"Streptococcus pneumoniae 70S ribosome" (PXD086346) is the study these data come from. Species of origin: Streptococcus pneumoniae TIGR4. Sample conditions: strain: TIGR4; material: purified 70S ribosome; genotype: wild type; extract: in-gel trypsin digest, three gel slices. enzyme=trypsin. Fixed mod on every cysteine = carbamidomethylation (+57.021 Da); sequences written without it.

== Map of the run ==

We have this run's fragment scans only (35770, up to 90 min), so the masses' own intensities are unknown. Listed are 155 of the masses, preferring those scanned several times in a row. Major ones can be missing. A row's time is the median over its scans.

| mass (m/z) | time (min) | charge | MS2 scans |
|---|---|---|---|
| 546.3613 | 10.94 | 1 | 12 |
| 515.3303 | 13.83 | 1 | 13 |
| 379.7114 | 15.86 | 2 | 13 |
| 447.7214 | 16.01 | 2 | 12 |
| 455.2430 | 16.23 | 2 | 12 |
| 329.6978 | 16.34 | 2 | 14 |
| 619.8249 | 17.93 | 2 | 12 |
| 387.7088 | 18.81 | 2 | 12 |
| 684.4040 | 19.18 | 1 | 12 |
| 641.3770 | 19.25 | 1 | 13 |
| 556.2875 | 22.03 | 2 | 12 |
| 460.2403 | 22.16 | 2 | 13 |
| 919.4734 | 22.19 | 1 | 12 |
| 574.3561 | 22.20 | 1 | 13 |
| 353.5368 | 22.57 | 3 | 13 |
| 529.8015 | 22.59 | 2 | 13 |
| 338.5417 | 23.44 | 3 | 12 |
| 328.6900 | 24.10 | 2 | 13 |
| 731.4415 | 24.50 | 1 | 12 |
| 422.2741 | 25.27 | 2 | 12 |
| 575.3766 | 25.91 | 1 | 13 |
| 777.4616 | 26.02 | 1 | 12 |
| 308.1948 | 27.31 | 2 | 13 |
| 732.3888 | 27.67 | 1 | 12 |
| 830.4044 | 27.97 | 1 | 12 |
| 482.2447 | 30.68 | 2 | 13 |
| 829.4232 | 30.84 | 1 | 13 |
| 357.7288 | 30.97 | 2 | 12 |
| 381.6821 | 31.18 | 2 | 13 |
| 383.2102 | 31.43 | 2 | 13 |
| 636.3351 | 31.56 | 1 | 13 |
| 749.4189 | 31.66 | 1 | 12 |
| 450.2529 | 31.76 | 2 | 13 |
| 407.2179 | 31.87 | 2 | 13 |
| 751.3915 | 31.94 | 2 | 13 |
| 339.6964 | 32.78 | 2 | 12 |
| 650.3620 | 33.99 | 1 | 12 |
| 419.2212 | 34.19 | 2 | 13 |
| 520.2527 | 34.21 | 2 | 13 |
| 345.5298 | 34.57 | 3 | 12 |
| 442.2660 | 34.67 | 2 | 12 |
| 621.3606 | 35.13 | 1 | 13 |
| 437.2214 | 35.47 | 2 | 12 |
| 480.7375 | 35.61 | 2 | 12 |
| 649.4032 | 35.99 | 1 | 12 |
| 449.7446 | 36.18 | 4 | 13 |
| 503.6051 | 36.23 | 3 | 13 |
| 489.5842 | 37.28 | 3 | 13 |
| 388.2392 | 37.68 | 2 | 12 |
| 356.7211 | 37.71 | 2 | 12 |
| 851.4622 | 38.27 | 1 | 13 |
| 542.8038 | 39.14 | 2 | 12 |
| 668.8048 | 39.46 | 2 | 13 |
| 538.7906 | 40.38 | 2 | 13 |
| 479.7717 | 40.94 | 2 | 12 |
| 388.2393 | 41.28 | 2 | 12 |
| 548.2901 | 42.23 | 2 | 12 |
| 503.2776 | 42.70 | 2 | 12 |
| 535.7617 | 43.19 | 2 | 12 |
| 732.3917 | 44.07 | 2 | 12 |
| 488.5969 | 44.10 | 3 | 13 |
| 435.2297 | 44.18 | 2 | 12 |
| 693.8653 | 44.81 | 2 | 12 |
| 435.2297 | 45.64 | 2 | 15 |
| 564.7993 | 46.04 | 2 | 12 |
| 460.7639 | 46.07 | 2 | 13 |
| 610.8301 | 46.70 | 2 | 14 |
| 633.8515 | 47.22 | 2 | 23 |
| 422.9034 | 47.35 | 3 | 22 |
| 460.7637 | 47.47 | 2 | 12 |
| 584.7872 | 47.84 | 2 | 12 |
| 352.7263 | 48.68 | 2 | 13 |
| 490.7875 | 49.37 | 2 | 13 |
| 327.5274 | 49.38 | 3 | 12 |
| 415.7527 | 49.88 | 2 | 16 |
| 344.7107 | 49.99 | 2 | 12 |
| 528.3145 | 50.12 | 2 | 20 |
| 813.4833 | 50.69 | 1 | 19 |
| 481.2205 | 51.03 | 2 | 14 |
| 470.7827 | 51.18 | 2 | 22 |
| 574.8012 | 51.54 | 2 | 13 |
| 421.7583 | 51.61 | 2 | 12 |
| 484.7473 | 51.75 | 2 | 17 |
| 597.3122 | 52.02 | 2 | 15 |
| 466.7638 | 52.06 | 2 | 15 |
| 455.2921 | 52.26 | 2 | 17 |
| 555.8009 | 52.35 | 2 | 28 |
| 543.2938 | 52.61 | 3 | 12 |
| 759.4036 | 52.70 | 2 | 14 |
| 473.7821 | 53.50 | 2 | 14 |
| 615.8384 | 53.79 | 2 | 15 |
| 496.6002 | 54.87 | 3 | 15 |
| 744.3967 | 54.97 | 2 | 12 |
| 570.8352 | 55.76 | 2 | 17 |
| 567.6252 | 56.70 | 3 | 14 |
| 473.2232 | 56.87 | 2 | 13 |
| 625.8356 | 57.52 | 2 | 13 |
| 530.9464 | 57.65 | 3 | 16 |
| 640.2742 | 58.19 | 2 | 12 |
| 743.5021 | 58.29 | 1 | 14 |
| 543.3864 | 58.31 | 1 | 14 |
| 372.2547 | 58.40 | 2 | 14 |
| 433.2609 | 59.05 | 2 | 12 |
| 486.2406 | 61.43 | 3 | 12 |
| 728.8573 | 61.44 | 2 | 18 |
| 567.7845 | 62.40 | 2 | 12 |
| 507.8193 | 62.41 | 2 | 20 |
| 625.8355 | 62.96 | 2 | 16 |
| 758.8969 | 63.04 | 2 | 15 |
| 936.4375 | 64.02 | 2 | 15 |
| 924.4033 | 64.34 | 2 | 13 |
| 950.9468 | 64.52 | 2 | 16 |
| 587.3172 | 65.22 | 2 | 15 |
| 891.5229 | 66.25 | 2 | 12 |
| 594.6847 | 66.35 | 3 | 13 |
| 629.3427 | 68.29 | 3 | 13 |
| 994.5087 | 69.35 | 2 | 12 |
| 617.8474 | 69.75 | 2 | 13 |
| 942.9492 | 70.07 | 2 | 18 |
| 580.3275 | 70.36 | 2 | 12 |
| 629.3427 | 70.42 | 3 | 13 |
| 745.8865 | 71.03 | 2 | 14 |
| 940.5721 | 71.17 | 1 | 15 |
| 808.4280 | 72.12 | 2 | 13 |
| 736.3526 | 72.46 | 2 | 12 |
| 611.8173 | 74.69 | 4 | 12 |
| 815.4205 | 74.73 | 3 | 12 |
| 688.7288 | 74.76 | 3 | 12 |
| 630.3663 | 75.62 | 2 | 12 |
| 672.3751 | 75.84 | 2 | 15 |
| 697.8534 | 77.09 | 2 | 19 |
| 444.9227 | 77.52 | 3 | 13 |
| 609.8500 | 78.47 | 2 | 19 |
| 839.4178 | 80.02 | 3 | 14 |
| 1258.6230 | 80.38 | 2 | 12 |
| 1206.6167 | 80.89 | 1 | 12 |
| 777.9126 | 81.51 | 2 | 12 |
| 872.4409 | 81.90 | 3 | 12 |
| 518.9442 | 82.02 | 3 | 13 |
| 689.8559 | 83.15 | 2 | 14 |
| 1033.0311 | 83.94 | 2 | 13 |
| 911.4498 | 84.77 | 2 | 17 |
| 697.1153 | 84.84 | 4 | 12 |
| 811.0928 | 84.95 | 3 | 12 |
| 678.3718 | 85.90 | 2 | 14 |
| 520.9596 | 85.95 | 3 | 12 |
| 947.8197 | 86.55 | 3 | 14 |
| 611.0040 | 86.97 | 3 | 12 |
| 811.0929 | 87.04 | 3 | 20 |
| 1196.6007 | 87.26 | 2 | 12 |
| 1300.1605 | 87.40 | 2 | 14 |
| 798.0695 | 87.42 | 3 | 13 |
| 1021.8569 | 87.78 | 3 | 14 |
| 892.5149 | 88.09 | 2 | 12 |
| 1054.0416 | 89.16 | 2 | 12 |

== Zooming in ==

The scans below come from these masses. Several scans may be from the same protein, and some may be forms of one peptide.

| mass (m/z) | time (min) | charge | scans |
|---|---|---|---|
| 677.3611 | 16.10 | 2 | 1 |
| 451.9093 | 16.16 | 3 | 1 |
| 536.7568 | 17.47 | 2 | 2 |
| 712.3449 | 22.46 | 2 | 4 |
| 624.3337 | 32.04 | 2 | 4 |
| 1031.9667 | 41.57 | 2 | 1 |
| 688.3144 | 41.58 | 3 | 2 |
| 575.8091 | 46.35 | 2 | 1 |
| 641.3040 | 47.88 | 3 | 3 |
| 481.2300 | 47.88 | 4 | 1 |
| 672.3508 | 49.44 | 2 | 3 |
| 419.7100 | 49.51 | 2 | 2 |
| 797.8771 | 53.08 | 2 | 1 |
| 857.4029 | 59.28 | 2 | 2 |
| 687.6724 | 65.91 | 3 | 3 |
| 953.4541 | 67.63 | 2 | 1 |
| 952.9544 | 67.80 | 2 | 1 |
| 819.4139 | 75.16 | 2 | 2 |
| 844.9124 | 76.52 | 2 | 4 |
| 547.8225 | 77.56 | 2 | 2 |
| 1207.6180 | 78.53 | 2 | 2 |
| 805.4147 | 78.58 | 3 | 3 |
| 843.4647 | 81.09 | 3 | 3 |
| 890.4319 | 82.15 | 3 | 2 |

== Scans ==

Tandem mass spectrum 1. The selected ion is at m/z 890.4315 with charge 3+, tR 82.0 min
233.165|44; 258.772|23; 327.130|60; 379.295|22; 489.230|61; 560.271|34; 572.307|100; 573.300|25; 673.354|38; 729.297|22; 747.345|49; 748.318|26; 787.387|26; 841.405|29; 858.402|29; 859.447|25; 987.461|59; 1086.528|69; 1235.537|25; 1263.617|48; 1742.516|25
Peaks accounted for: none
Candidates, best first: not identified

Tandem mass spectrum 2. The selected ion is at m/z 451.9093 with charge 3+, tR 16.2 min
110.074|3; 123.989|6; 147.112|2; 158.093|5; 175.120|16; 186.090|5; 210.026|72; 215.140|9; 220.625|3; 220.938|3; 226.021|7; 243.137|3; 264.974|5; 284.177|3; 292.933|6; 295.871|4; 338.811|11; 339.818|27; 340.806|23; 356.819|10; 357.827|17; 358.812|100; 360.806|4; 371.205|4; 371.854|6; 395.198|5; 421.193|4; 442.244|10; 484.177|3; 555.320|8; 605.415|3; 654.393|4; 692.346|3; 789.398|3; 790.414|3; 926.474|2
Peaks accounted for: 147.112 is y1; 284.177 is y2; 371.205 is y3; 442.244 is y4; 555.320 is y5; 654.393 is y6; 243.137 is b2; 215.140 is a2; 110.074 is immonium H
Candidates, best first:
1. IENASGQVIASHK	90%
Source protein: Penicillin-binding protein 2a (pbp2a, Q8DNB6)

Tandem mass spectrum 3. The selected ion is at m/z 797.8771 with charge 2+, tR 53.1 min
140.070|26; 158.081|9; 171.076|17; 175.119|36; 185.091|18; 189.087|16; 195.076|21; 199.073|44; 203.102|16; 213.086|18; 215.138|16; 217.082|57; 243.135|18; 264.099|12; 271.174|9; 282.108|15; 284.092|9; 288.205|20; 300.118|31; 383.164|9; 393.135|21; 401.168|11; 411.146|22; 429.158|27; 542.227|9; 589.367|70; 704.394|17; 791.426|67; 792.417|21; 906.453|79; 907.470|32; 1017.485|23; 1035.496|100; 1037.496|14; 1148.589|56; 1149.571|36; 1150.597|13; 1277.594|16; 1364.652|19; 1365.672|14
Peaks accounted for: 175.119 is y1; 288.205 is y2; 589.367 is y5; 704.394 is y6; 791.426 is y7; 906.453 is y8; 1035.496 is y9; 1148.589 is y10; 1364.652 is y12; 271.174 is y2-NH3; 1017.485 is y9-H2O; 213.086 is b2-H2O; 300.118 is b3-H2O; 429.158 is b4-H2O; 203.102 is a2; 171.076 is internal TS-H2O; 189.087 is internal TS; 199.073 is internal SE-H2O; 215.138 is internal TI; 217.082 is internal SE; 243.135 is internal EL
Candidates, best first:
1. ETSELEDSDSTILR	99%
Source protein: Penicillin-binding protein 2a (pbp2a, Q8DNB6)

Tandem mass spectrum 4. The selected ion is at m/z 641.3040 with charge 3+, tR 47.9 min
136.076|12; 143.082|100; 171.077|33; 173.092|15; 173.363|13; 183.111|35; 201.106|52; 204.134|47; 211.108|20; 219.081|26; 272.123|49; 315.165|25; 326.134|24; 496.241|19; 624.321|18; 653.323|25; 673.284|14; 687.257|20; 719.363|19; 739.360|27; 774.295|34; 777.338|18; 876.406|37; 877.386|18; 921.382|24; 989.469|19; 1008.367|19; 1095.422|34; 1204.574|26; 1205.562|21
Peaks accounted for: 204.134 is y2; 496.241 is y4; 739.360 is y6; 876.406 is y7; 1204.574 is y10; 653.323 is y11²⁺; 143.082 is b2; 272.123 is b3; 315.165 is y3-H2O; 136.076 is immonium Y
Candidates, best first:
1. AAEVDMTSQLHDKYEGK	99%
Source protein: Penicillin-binding protein 2a (pbp2a, Q8DNB6)

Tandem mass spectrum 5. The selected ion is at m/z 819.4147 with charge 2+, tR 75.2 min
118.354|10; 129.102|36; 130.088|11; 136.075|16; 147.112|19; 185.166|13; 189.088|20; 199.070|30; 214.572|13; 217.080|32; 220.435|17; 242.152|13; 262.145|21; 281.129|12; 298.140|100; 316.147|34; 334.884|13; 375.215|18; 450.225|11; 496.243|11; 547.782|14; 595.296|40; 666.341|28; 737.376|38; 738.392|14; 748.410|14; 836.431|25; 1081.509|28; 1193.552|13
Peaks accounted for: 147.112 is y1; 666.341 is y6; 737.376 is y7; 217.080 is b2; 316.147 is b3; 129.102 is y1-H2O; 130.088 is y1-NH3; 199.070 is b2-H2O; 298.140 is b3-H2O; 189.088 is a2; 136.075 is immonium Y
Candidates, best first:
1. DTVLQNMVAAGYIDK	90%
Source protein: Penicillin-binding protein 2a (pbp2a, Q8DNB6)

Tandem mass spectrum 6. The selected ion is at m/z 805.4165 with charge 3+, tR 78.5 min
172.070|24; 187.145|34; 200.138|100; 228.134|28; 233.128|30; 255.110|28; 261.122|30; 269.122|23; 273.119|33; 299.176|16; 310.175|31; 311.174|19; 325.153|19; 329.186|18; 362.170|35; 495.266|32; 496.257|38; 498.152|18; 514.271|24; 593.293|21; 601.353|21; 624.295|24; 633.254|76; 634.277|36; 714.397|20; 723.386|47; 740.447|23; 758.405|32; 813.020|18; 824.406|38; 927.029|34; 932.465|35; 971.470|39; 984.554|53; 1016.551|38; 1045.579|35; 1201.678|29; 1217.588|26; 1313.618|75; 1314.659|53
Peaks accounted for: 310.175 is y2; 624.295 is y5; 824.406 is y7; 971.470 is y8; 1313.618 is y12; 228.134 is b2; 299.176 is b3; 514.271 is b5; 496.257 is b5-H2O; 200.138 is a2; 362.170 is internal PYT
Candidates, best first:
1. NIANTILPYTPGSTFTVENAYK	90%
Source protein: Penicillin-binding protein 2a (pbp2a, Q8DNB6)

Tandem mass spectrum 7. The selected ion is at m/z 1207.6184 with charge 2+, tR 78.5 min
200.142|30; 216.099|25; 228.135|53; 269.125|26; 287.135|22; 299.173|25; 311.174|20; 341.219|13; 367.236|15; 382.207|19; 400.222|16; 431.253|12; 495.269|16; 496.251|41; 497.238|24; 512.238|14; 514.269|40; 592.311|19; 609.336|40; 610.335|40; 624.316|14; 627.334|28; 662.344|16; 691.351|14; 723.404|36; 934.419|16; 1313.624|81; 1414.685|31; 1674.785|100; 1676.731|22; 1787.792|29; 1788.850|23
Same neutral mass as scan 6, in a different charge state and at about the same time. Shared peaks include scan 6's b2, b3, b5 and y12.
Peaks accounted for: 1313.624 is y12; 1414.685 is y13; 1674.785 is y15; 228.135 is b2; 299.173 is b3; 514.269 is b5; 627.334 is b6; 496.251 is b5-H2O; 497.238 is b5-NH3; 609.336 is b6-H2O; 723.404 is b7-NH3; 200.142 is a2; 216.099 is internal NT; 269.125 is internal ANT-H2O; 287.135 is internal ANT; 400.222 is internal IANT
Candidates, best first:
1. NIANTILPYTPGSTFTVENAYK	90%
Source protein: Penicillin-binding protein 2a (pbp2a, Q8DNB6)

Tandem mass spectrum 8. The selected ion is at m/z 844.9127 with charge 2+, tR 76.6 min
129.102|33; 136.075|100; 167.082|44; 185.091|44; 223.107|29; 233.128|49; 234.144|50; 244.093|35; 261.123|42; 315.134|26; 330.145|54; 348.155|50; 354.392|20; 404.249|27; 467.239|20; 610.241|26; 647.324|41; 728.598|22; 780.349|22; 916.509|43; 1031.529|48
Peaks accounted for: 234.144 is y2; 404.249 is y4; 647.324 is y6; 916.509 is y9; 1031.529 is y10; 261.123 is b2; 348.155 is b3; 129.102 is y1-H2O; 330.145 is b3-H2O; 233.128 is a2; 167.082 is internal PS-H2O; 185.091 is internal PS; 244.093 is internal NE; 136.075 is immonium Y
Candidates, best first:
1. YPSYFDAVVNEAVSK	99%
Source protein: Penicillin-binding protein 2a (pbp2a, Q8DNB6)

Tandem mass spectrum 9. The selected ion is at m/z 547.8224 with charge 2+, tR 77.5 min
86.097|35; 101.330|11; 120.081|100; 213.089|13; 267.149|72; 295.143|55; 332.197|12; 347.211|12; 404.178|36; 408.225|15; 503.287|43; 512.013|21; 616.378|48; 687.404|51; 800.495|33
Peaks accounted for: 503.287 is y5; 616.378 is y6; 687.404 is y7; 800.495 is y8; 295.143 is b2; 408.225 is b3; 267.149 is a2; 332.197 is internal FLA; 86.097 is immonium L/I; 120.081 is immonium F
Candidates, best first:
1. FFLAIVTAGR	90%
Source protein: Penicillin-binding protein 2a (pbp2a, Q8DNB6)

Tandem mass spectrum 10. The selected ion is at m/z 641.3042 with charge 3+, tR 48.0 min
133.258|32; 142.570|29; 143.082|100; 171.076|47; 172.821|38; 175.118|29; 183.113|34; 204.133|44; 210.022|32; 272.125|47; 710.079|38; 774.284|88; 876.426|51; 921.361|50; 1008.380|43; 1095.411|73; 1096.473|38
Same precursor as scan 4 and at about the same time. Shared peaks include scan 4's b2, b3, y2 and y7.
Peaks accounted for: 204.133 is y2; 876.426 is y7; 143.082 is b2; 272.125 is b3
Candidates, best first:
1. AAEVDMTSQLHDKYEGK	90%
Source protein: Penicillin-binding protein 2a (pbp2a, Q8DNB6)

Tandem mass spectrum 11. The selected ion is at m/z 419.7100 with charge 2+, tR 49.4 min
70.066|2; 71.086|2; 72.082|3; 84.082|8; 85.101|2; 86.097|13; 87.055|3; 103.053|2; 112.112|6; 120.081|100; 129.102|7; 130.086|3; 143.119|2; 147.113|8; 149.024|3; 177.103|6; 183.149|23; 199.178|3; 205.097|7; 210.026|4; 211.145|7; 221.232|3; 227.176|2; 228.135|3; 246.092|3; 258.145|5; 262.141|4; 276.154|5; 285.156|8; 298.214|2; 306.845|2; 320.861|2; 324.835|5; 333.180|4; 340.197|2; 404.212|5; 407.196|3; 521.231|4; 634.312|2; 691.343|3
Peaks accounted for: 147.113 is y1; 276.154 is y2; 407.196 is y3; 521.231 is y4; 634.312 is y5; 691.343 is y6; 205.097 is b2; 129.102 is y1-H2O; 130.086 is y1-NH3; 258.145 is y2-H2O; 177.103 is a2; 228.135 is internal LN; 246.092 is internal NM; 285.156 is internal GLN; 84.082 is immonium K-NH3; 86.097 is immonium L/I; 87.055 is immonium N; 120.081 is immonium F
Candidates, best first:
1. FGLNMEK	99%
Source protein: Penicillin-binding protein 2a (pbp2a, Q8DNB6)

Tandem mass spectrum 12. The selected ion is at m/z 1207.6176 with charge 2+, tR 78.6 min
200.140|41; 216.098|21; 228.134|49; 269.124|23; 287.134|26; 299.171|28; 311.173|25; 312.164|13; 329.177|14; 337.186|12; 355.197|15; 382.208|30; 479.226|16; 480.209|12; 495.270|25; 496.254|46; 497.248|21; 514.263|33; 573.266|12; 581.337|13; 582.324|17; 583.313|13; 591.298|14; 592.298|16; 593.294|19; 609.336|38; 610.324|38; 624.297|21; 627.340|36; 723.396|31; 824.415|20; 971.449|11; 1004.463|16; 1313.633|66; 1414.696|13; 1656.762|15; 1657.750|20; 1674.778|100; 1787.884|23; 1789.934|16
Same precursor as scan 7 and at about the same time. Recurring here: scan 7's b2, b3, b5, b6, y12 and y13.
Peaks accounted for: 624.297 is y5; 824.415 is y7; 1313.633 is y12; 1414.696 is y13; 1787.884 is y16; 228.134 is b2; 299.171 is b3; 514.263 is b5; 627.340 is b6; 496.254 is b5-H2O; 609.336 is b6-H2O; 610.324 is b6-NH3; 723.396 is b7-NH3; 200.140 is a2; 216.098 is internal NT; 269.124 is internal ANT-H2O; 287.134 is internal ANT
Candidates, best first:
1. NIANTILPYTPGSTFTVENAYK	90%
Source protein: Penicillin-binding protein 2a (pbp2a, Q8DNB6)

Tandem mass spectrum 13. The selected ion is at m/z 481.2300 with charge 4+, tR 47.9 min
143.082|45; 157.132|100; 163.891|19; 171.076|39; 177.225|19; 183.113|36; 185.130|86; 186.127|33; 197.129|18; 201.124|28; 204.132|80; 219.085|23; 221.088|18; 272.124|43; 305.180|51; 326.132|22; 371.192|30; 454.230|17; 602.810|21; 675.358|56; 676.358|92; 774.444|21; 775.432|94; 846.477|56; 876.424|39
The same neutral mass as scan 10, in a different charge state and at about the same time. The peaks in common include that scan's b2, b3, y2 and y7.
Peaks accounted for: 204.132 is y2; 876.424 is y7; 602.810 is y10²⁺; 143.082 is b2; 272.124 is b3; 371.192 is b4
Candidates, best first:
1. AAEVDMTSQLHDKYEGK	90%
Source protein: Penicillin-binding protein 2a (pbp2a, Q8DNB6)

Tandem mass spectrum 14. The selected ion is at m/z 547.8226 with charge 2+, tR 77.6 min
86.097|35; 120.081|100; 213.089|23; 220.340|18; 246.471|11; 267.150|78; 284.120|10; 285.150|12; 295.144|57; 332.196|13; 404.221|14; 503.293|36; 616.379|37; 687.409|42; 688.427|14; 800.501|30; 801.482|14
Same precursor as scan 9 and at about the same time. Shared peaks include scan 9's b2, y5, y6, y7 and y8.
Peaks accounted for: 404.221 is y4; 503.293 is y5; 616.379 is y6; 687.409 is y7; 800.501 is y8; 295.144 is b2; 267.150 is a2; 332.196 is internal FLA; 86.097 is immonium L/I; 120.081 is immonium F
Candidates, best first:
1. FFLAIVTAGR	99%
Source protein: Penicillin-binding protein 2a (pbp2a, Q8DNB6)

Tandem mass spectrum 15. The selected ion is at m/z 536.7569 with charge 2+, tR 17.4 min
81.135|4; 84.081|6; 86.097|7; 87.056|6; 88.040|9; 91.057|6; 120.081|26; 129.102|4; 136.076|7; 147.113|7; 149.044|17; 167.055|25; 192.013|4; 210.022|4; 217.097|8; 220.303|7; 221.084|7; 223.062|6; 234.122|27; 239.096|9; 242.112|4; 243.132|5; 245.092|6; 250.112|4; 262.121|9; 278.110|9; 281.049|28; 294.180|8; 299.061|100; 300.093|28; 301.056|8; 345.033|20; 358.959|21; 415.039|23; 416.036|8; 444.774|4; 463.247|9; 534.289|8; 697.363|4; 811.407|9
Peaks accounted for: 147.113 is y1; 463.247 is y4; 534.289 is y5; 697.363 is y6; 811.407 is y7; 262.121 is b2; 129.102 is y1-H2O; 245.092 is b2-NH3; 87.056 is a1; 234.122 is a2; 84.081 is immonium K-NH3; 120.081 is immonium F; 136.076 is immonium Y
Candidates, best first:
1. NFNYATQSK	99%
Source protein: Penicillin-binding protein 2a (pbp2a, Q8DNB6)

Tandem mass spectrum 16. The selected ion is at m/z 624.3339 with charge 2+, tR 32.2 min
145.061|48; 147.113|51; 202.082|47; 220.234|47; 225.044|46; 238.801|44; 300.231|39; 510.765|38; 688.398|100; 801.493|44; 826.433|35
Peaks accounted for: 147.113 is y1; 688.398 is y6; 801.493 is y7; 145.061 is b2; 202.082 is b3
Candidates, best first:
1. SGGGSTITQQLAK	90%
Source protein: Penicillin-binding protein 2a (pbp2a, Q8DNB6)

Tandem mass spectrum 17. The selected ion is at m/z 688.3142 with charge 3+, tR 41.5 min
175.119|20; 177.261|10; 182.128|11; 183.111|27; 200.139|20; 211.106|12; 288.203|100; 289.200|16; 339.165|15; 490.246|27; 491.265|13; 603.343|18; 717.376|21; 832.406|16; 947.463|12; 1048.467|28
Peaks accounted for: 175.119 is y1; 288.203 is y2; 603.343 is y5; 717.376 is y6; 832.406 is y7; 1048.467 is y9; 211.106 is b2-NH3; 339.165 is b3-NH3; 200.139 is a2
Candidates, best first:
1. QVQTNDNSQTDDNLSDIR	90%
Source protein: Penicillin-binding protein 2a (pbp2a, Q8DNB6)

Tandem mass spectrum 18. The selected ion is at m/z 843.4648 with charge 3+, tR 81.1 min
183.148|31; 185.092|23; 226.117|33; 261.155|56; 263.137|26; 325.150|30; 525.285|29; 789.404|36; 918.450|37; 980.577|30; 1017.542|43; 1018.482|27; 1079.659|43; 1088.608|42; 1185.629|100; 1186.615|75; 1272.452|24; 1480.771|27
Peaks accounted for: 261.155 is y2; 1017.542 is y9; 1185.629 is y11; 185.092 is b2; 980.577 is b10; 1079.659 is b11; 263.137 is internal VY
Candidates, best first:
1. SPGSTIKPLVVYTPAVEAGWTLNK	85%

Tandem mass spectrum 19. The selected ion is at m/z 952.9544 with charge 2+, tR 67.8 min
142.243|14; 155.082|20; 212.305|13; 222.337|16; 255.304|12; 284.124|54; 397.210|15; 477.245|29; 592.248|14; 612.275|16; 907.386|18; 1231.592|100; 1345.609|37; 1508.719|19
Peaks accounted for: 477.245 is y4; 1231.592 is y11; 1345.609 is y12; 1508.719 is y13; 155.082 is b2; 284.124 is b3; 397.210 is b4
Candidates, best first:
1. GPELYNPLNSVEDSTNR	90%
Source protein: Penicillin-binding protein 2a (pbp2a, Q8DNB6)

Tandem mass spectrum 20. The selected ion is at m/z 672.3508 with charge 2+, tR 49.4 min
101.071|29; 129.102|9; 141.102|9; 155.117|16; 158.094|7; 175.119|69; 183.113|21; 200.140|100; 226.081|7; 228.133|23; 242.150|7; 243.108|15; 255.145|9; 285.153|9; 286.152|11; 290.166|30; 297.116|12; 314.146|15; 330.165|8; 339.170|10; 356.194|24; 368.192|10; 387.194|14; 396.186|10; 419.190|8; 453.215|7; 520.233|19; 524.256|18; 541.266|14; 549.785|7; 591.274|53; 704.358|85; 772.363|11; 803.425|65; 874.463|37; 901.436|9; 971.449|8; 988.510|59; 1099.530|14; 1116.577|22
Peaks accounted for: 175.119 is y1; 419.190 is y3; 520.233 is y4; 591.274 is y5; 704.358 is y6; 803.425 is y7; 874.463 is y8; 988.510 is y9; 1116.577 is y10; 228.133 is b2; 356.194 is b3; 541.266 is b5; 158.094 is y1-NH3; 1099.530 is y10-NH3; 549.785 is y10-H2O²⁺; 339.170 is b3-NH3; 453.215 is b4-NH3; 200.140 is a2; 242.150 is internal LQ; 243.108 is internal QN; 285.153 is internal NAV; 314.146 is internal QNA; 101.071 is immonium Q
Candidates, best first:
1. NLQNAVIATEDR	99%
Source protein: Penicillin-binding protein 2a (pbp2a, Q8DNB6)

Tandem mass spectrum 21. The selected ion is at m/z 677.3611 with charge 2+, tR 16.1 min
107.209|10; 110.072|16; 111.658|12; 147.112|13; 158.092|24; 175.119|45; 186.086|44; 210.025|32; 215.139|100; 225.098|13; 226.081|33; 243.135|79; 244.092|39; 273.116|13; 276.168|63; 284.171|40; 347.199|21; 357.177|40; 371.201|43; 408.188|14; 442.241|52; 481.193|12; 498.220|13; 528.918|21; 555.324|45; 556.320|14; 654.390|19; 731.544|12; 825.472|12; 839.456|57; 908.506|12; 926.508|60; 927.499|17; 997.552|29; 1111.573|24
Same neutral mass as scan 2, in a different charge state and at about the same time. The peaks in common include scan 2's b2, y1, y2, y3, y4, y5 and y6.
Peaks accounted for: 147.112 is y1; 284.171 is y2; 371.201 is y3; 442.241 is y4; 555.324 is y5; 654.390 is y6; 926.508 is y9; 997.552 is y10; 1111.573 is y11; 243.135 is b2; 357.177 is b3; 908.506 is y9-H2O; 498.220 is b5-NH3; 215.139 is a2; 158.092 is internal NA-CO; 186.086 is internal NA; 225.098 is internal SH; 226.081 is internal EN-H2O; 244.092 is internal EN; 110.072 is immonium H
Candidates, best first:
1. IENASGQVIASHK	99%
Source protein: Penicillin-binding protein 2a (pbp2a, Q8DNB6)

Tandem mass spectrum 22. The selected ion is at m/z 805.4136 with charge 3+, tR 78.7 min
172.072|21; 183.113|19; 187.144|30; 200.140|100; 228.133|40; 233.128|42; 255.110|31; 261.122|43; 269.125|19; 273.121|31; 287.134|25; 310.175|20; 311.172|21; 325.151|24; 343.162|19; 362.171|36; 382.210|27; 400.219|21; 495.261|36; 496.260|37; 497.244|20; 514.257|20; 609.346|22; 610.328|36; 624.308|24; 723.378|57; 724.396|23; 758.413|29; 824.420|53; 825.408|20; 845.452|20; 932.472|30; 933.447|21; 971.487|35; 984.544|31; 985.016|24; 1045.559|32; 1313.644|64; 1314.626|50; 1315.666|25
Same neutral mass as scan 12, in a different charge state and at about the same time. Shared peaks include that scan's b2, b5, y5, y7 and y12.
Peaks accounted for: 310.175 is y2; 495.261 is y4; 624.308 is y5; 723.378 is y6; 824.420 is y7; 971.487 is y8; 1313.644 is y12; 228.133 is b2; 514.257 is b5; 496.260 is b5-H2O; 497.244 is b5-NH3; 609.346 is b6-H2O; 610.328 is b6-NH3; 200.140 is a2; 233.128 is internal PY-CO; 261.122 is internal PY; 269.125 is internal ANT-H2O; 287.134 is internal ANT; 325.151 is internal VEN-H2O; 343.162 is internal VEN; 362.171 is internal PYT; 400.219 is internal IANT
Candidates, best first:
1. NIANTILPYTPGSTFTVENAYK	90%
Source protein: Penicillin-binding protein 2a (pbp2a, Q8DNB6)

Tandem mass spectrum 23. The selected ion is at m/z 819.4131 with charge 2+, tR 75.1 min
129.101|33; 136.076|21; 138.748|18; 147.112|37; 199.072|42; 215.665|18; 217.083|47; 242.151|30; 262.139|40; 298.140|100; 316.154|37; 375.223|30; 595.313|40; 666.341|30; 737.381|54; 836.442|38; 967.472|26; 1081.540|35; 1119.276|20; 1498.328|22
Same precursor as scan 5 and at about the same time. Recurring here: that scan's b2, b3, y1, y6 and y7.
Peaks accounted for: 147.112 is y1; 262.139 is y2; 375.223 is y3; 595.313 is y5; 666.341 is y6; 737.381 is y7; 836.442 is y8; 967.472 is y9; 1081.540 is y10; 217.083 is b2; 316.154 is b3; 129.101 is y1-H2O; 199.072 is b2-H2O; 298.140 is b3-H2O; 242.151 is internal LQ; 136.076 is immonium Y
Candidates, best first:
1. DTVLQNMVAAGYIDK	99%
Source protein: Penicillin-binding protein 2a (pbp2a, Q8DNB6)

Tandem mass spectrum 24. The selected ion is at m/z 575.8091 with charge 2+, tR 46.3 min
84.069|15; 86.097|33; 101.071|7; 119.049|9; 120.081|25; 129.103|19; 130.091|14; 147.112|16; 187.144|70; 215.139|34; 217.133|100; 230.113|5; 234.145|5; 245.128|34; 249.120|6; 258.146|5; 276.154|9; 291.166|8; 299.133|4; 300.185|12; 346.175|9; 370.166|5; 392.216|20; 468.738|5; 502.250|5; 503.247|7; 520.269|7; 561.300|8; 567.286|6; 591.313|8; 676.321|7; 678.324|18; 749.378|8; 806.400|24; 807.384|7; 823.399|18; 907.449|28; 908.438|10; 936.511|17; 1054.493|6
Peaks accounted for: 147.112 is y1; 276.154 is y2; 561.300 is y4; 676.321 is y5; 823.399 is y6; 468.738 is y7²⁺; 215.139 is b2; 129.103 is y1-H2O; 258.146 is y2-H2O; 187.144 is a2; 567.286 is precursor-NH3²⁺; 86.097 is immonium L/I; 120.081 is immonium F
Candidates, best first:
1. TLIFDREEK	50%
2. TIIFDREEK	50%
Mass alone cannot separate the I and L versions.
Source protein: Penicillin-binding protein 2a (pbp2a, Q8DNB6)

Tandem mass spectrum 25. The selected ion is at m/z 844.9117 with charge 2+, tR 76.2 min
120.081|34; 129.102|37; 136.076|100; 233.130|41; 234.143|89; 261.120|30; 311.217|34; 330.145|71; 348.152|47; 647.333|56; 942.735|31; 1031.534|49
Same precursor as scan 8 and at about the same time. Recurring here: that scan's b2, b3, y2, y6 and y10.
Peaks accounted for: 234.143 is y2; 647.333 is y6; 1031.534 is y10; 261.120 is b2; 348.152 is b3; 129.102 is y1-H2O; 330.145 is b3-H2O; 233.130 is a2; 120.081 is immonium F; 136.076 is immonium Y
Candidates, best first:
1. YPSYFDAVVNEAVSK	90%
Source protein: Penicillin-binding protein 2a (pbp2a, Q8DNB6)

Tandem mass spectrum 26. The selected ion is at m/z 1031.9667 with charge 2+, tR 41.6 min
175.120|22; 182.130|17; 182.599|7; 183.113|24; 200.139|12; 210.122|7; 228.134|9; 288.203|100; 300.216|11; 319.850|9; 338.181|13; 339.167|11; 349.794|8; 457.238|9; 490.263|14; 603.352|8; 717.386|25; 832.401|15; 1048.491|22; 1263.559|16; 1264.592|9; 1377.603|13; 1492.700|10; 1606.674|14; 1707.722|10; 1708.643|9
The same neutral mass as scan 17, at another charge and at about the same time. Shared peaks include that scan's y1, y2, y5, y6, y7 and y9.
Peaks accounted for: 175.120 is y1; 288.203 is y2; 490.263 is y4; 603.352 is y5; 717.386 is y6; 832.401 is y7; 1048.491 is y9; 1263.559 is y11; 1377.603 is y12; 1606.674 is y14; 1707.722 is y15; 228.134 is b2; 457.238 is b4; 210.122 is b2-H2O; 338.181 is b3-H2O; 339.167 is b3-NH3; 200.139 is a2
Candidates, best first:
1. QVQTNDNSQTDDNLSDIR	99%
Source protein: Penicillin-binding protein 2a (pbp2a, Q8DNB6)

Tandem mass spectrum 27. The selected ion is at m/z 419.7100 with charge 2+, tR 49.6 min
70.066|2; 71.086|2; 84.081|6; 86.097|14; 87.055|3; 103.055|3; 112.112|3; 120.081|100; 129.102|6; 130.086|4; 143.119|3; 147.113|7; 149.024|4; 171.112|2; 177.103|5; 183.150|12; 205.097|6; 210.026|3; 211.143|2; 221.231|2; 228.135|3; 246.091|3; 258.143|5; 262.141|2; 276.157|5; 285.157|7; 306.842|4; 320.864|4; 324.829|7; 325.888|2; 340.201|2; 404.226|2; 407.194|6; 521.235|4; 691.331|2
The same precursor as scan 11 and at about the same time. Shared peaks include that scan's b2, y1, y2, y3, y4 and y6.
Peaks accounted for: 147.113 is y1; 276.157 is y2; 407.194 is y3; 521.235 is y4; 691.331 is y6; 205.097 is b2; 129.102 is y1-H2O; 130.086 is y1-NH3; 258.143 is y2-H2O; 177.103 is a2; 143.119 is internal GL-CO; 171.112 is internal GL; 228.135 is internal LN; 246.091 is internal NM; 285.157 is internal GLN; 84.081 is immonium K-NH3; 86.097 is immonium L/I; 87.055 is immonium N; 120.081 is immonium F
Candidates, best first:
1. FGLNMEK	99%
Source protein: Penicillin-binding protein 2a (pbp2a, Q8DNB6)

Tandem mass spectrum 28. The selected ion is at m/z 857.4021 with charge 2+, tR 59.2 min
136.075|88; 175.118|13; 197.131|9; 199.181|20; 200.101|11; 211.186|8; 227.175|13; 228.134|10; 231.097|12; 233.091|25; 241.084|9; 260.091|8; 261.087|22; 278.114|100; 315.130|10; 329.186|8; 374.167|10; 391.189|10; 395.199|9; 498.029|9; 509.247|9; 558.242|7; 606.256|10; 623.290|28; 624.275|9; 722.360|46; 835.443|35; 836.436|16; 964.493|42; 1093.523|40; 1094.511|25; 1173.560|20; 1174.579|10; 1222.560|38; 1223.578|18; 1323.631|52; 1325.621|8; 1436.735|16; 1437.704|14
Peaks accounted for: 175.118 is y1; 395.199 is y3; 509.247 is y4; 623.290 is y5; 722.360 is y6; 835.443 is y7; 964.493 is y8; 1093.523 is y9; 1222.560 is y10; 1323.631 is y11; 278.114 is b2; 606.256 is y5-NH3; 261.087 is b2-NH3; 374.167 is b3-NH3; 228.134 is internal NL; 231.097 is internal TE; 136.075 is immonium Y
Candidates, best first:
1. YNLTEEEIVNNGYR	90%
Source protein: Penicillin-binding protein 2a (pbp2a, Q8DNB6)

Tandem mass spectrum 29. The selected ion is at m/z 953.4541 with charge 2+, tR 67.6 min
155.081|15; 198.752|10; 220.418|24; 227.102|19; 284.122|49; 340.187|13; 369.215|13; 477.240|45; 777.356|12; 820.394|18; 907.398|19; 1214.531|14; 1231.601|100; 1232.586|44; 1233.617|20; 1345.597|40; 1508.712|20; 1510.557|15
Peaks accounted for: 477.240 is y4; 820.394 is y7; 907.398 is y8; 1231.601 is y11; 1508.712 is y13; 155.081 is b2; 284.122 is b3; 227.102 is internal PE; 340.187 is internal PEL
Candidates, best first:
1. GPELYNPLNSVEDSTNR picked at isotope +1	90%
Source protein: Penicillin-binding protein 2a (pbp2a, Q8DNB6)

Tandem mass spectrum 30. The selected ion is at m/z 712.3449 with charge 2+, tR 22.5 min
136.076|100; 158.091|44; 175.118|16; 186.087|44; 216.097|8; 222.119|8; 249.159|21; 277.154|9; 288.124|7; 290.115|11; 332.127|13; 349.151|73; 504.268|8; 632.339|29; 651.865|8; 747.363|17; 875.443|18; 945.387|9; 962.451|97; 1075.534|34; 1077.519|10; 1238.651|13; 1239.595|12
Peaks accounted for: 175.118 is y1; 632.339 is y5; 747.363 is y6; 962.451 is y8; 1075.534 is y9; 186.087 is b2; 349.151 is b3; 332.127 is b3-NH3; 158.091 is a2; 216.097 is internal SQ; 249.159 is internal YL-CO; 277.154 is internal YL; 136.076 is immonium Y
Candidates, best first:
1. NAYLSQDQTVER	99%
Source protein: Penicillin-binding protein 2a (pbp2a, Q8DNB6)

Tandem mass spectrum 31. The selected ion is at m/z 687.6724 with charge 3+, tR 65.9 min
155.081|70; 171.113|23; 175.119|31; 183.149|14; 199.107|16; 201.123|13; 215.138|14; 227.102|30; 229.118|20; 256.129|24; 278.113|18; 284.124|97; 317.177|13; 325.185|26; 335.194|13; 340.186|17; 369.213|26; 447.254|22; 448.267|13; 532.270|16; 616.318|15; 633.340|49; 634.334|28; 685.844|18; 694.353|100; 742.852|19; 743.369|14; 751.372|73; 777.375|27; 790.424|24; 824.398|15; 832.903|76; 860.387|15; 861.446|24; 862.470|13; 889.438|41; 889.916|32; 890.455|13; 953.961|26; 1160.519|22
Compared with scan 19, the neutral mass is about 156.10 Da heavier. The peaks in common include scan 19's b2 and b3. Moved by the same mass: scan 19's y4 to 633.340 (y5 here).
Peaks accounted for: 175.119 is y1; 633.340 is y5; 317.177 is y5²⁺; 532.270 is y9²⁺; 694.353 is y12²⁺; 751.372 is y13²⁺; 832.903 is y14²⁺; 889.438 is y15²⁺; 953.961 is y16²⁺; 155.081 is b2; 284.124 is b3; 616.318 is y5-NH3; 860.387 is y7-NH3; 1160.519 is y10-NH3; 685.844 is y12-NH3²⁺; 742.852 is y13-NH3²⁺; 824.398 is y14-NH3²⁺; 256.129 is a3; 199.107 is internal PE-CO; 201.123 is internal VE-CO; 227.102 is internal PE; 229.118 is internal VE; 278.113 is internal YN; 325.185 is internal NPL; 340.186 is internal PEL
Candidates, best first:
1. GPELYNPLNSVEDSTNRR	90%
Source protein: Penicillin-binding protein 2a (pbp2a, Q8DNB6)

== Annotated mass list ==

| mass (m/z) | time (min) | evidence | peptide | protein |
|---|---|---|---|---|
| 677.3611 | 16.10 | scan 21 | IENASGQVIASHK | pbp2a |
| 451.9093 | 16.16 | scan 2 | IENASGQVIASHK | pbp2a |
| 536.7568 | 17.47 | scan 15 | NFNYATQSK | pbp2a |
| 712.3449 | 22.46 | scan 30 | NAYLSQDQTVER | pbp2a |
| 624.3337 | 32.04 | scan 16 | SGGGSTITQQLAK | pbp2a |
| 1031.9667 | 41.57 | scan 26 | QVQTNDNSQTDDNLSDIR | pbp2a |
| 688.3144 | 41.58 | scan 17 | QVQTNDNSQTDDNLSDIR | pbp2a |
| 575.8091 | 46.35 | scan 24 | TLIFDREEK (I or L uncertain) | pbp2a |
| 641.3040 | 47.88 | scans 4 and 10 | AAEVDMTSQLHDKYEGK | pbp2a |
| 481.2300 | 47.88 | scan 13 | AAEVDMTSQLHDKYEGK | pbp2a |
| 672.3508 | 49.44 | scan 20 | NLQNAVIATEDR | pbp2a |
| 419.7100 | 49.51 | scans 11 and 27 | FGLNMEK | pbp2a |
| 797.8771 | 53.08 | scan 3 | ETSELEDSDSTILR | pbp2a |
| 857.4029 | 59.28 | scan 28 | YNLTEEEIVNNGYR | pbp2a |
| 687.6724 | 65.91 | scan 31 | GPELYNPLNSVEDSTNRR | pbp2a |
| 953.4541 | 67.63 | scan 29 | GPELYNPLNSVEDSTNR picked at isotope +1 | pbp2a |
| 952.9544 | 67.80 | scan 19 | GPELYNPLNSVEDSTNR | pbp2a |
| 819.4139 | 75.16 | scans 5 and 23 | DTVLQNMVAAGYIDK | pbp2a |
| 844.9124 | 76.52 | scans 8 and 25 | YPSYFDAVVNEAVSK | pbp2a |
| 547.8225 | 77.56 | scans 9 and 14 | FFLAIVTAGR | pbp2a |
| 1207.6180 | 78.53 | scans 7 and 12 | NIANTILPYTPGSTFTVENAYK | pbp2a |
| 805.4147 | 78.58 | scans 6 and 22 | NIANTILPYTPGSTFTVENAYK | pbp2a |
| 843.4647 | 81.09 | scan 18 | SPGSTIKPLVVYTPAVEAGWTLNK | - |
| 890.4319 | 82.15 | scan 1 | not assigned | - |

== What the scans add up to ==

- Scans 2, 3, 4, 5, 6, 7, 8, 9, 10, 11, 12, 13, 14, 15, 16, 17, 19, 20, 21, 22, 23, 24, 25, 26, 27, 28, 29, 30 and 31: 17 peptides of Penicillin-binding protein 2a (pbp2a, Q8DNB6). These scans cover residues 17-30, 93-101, 122-133, 146-180, 246-278, 284-300, 306-334, 397-405, 489-495, 537-549, 646-667 and 679-696 of its 731 residues.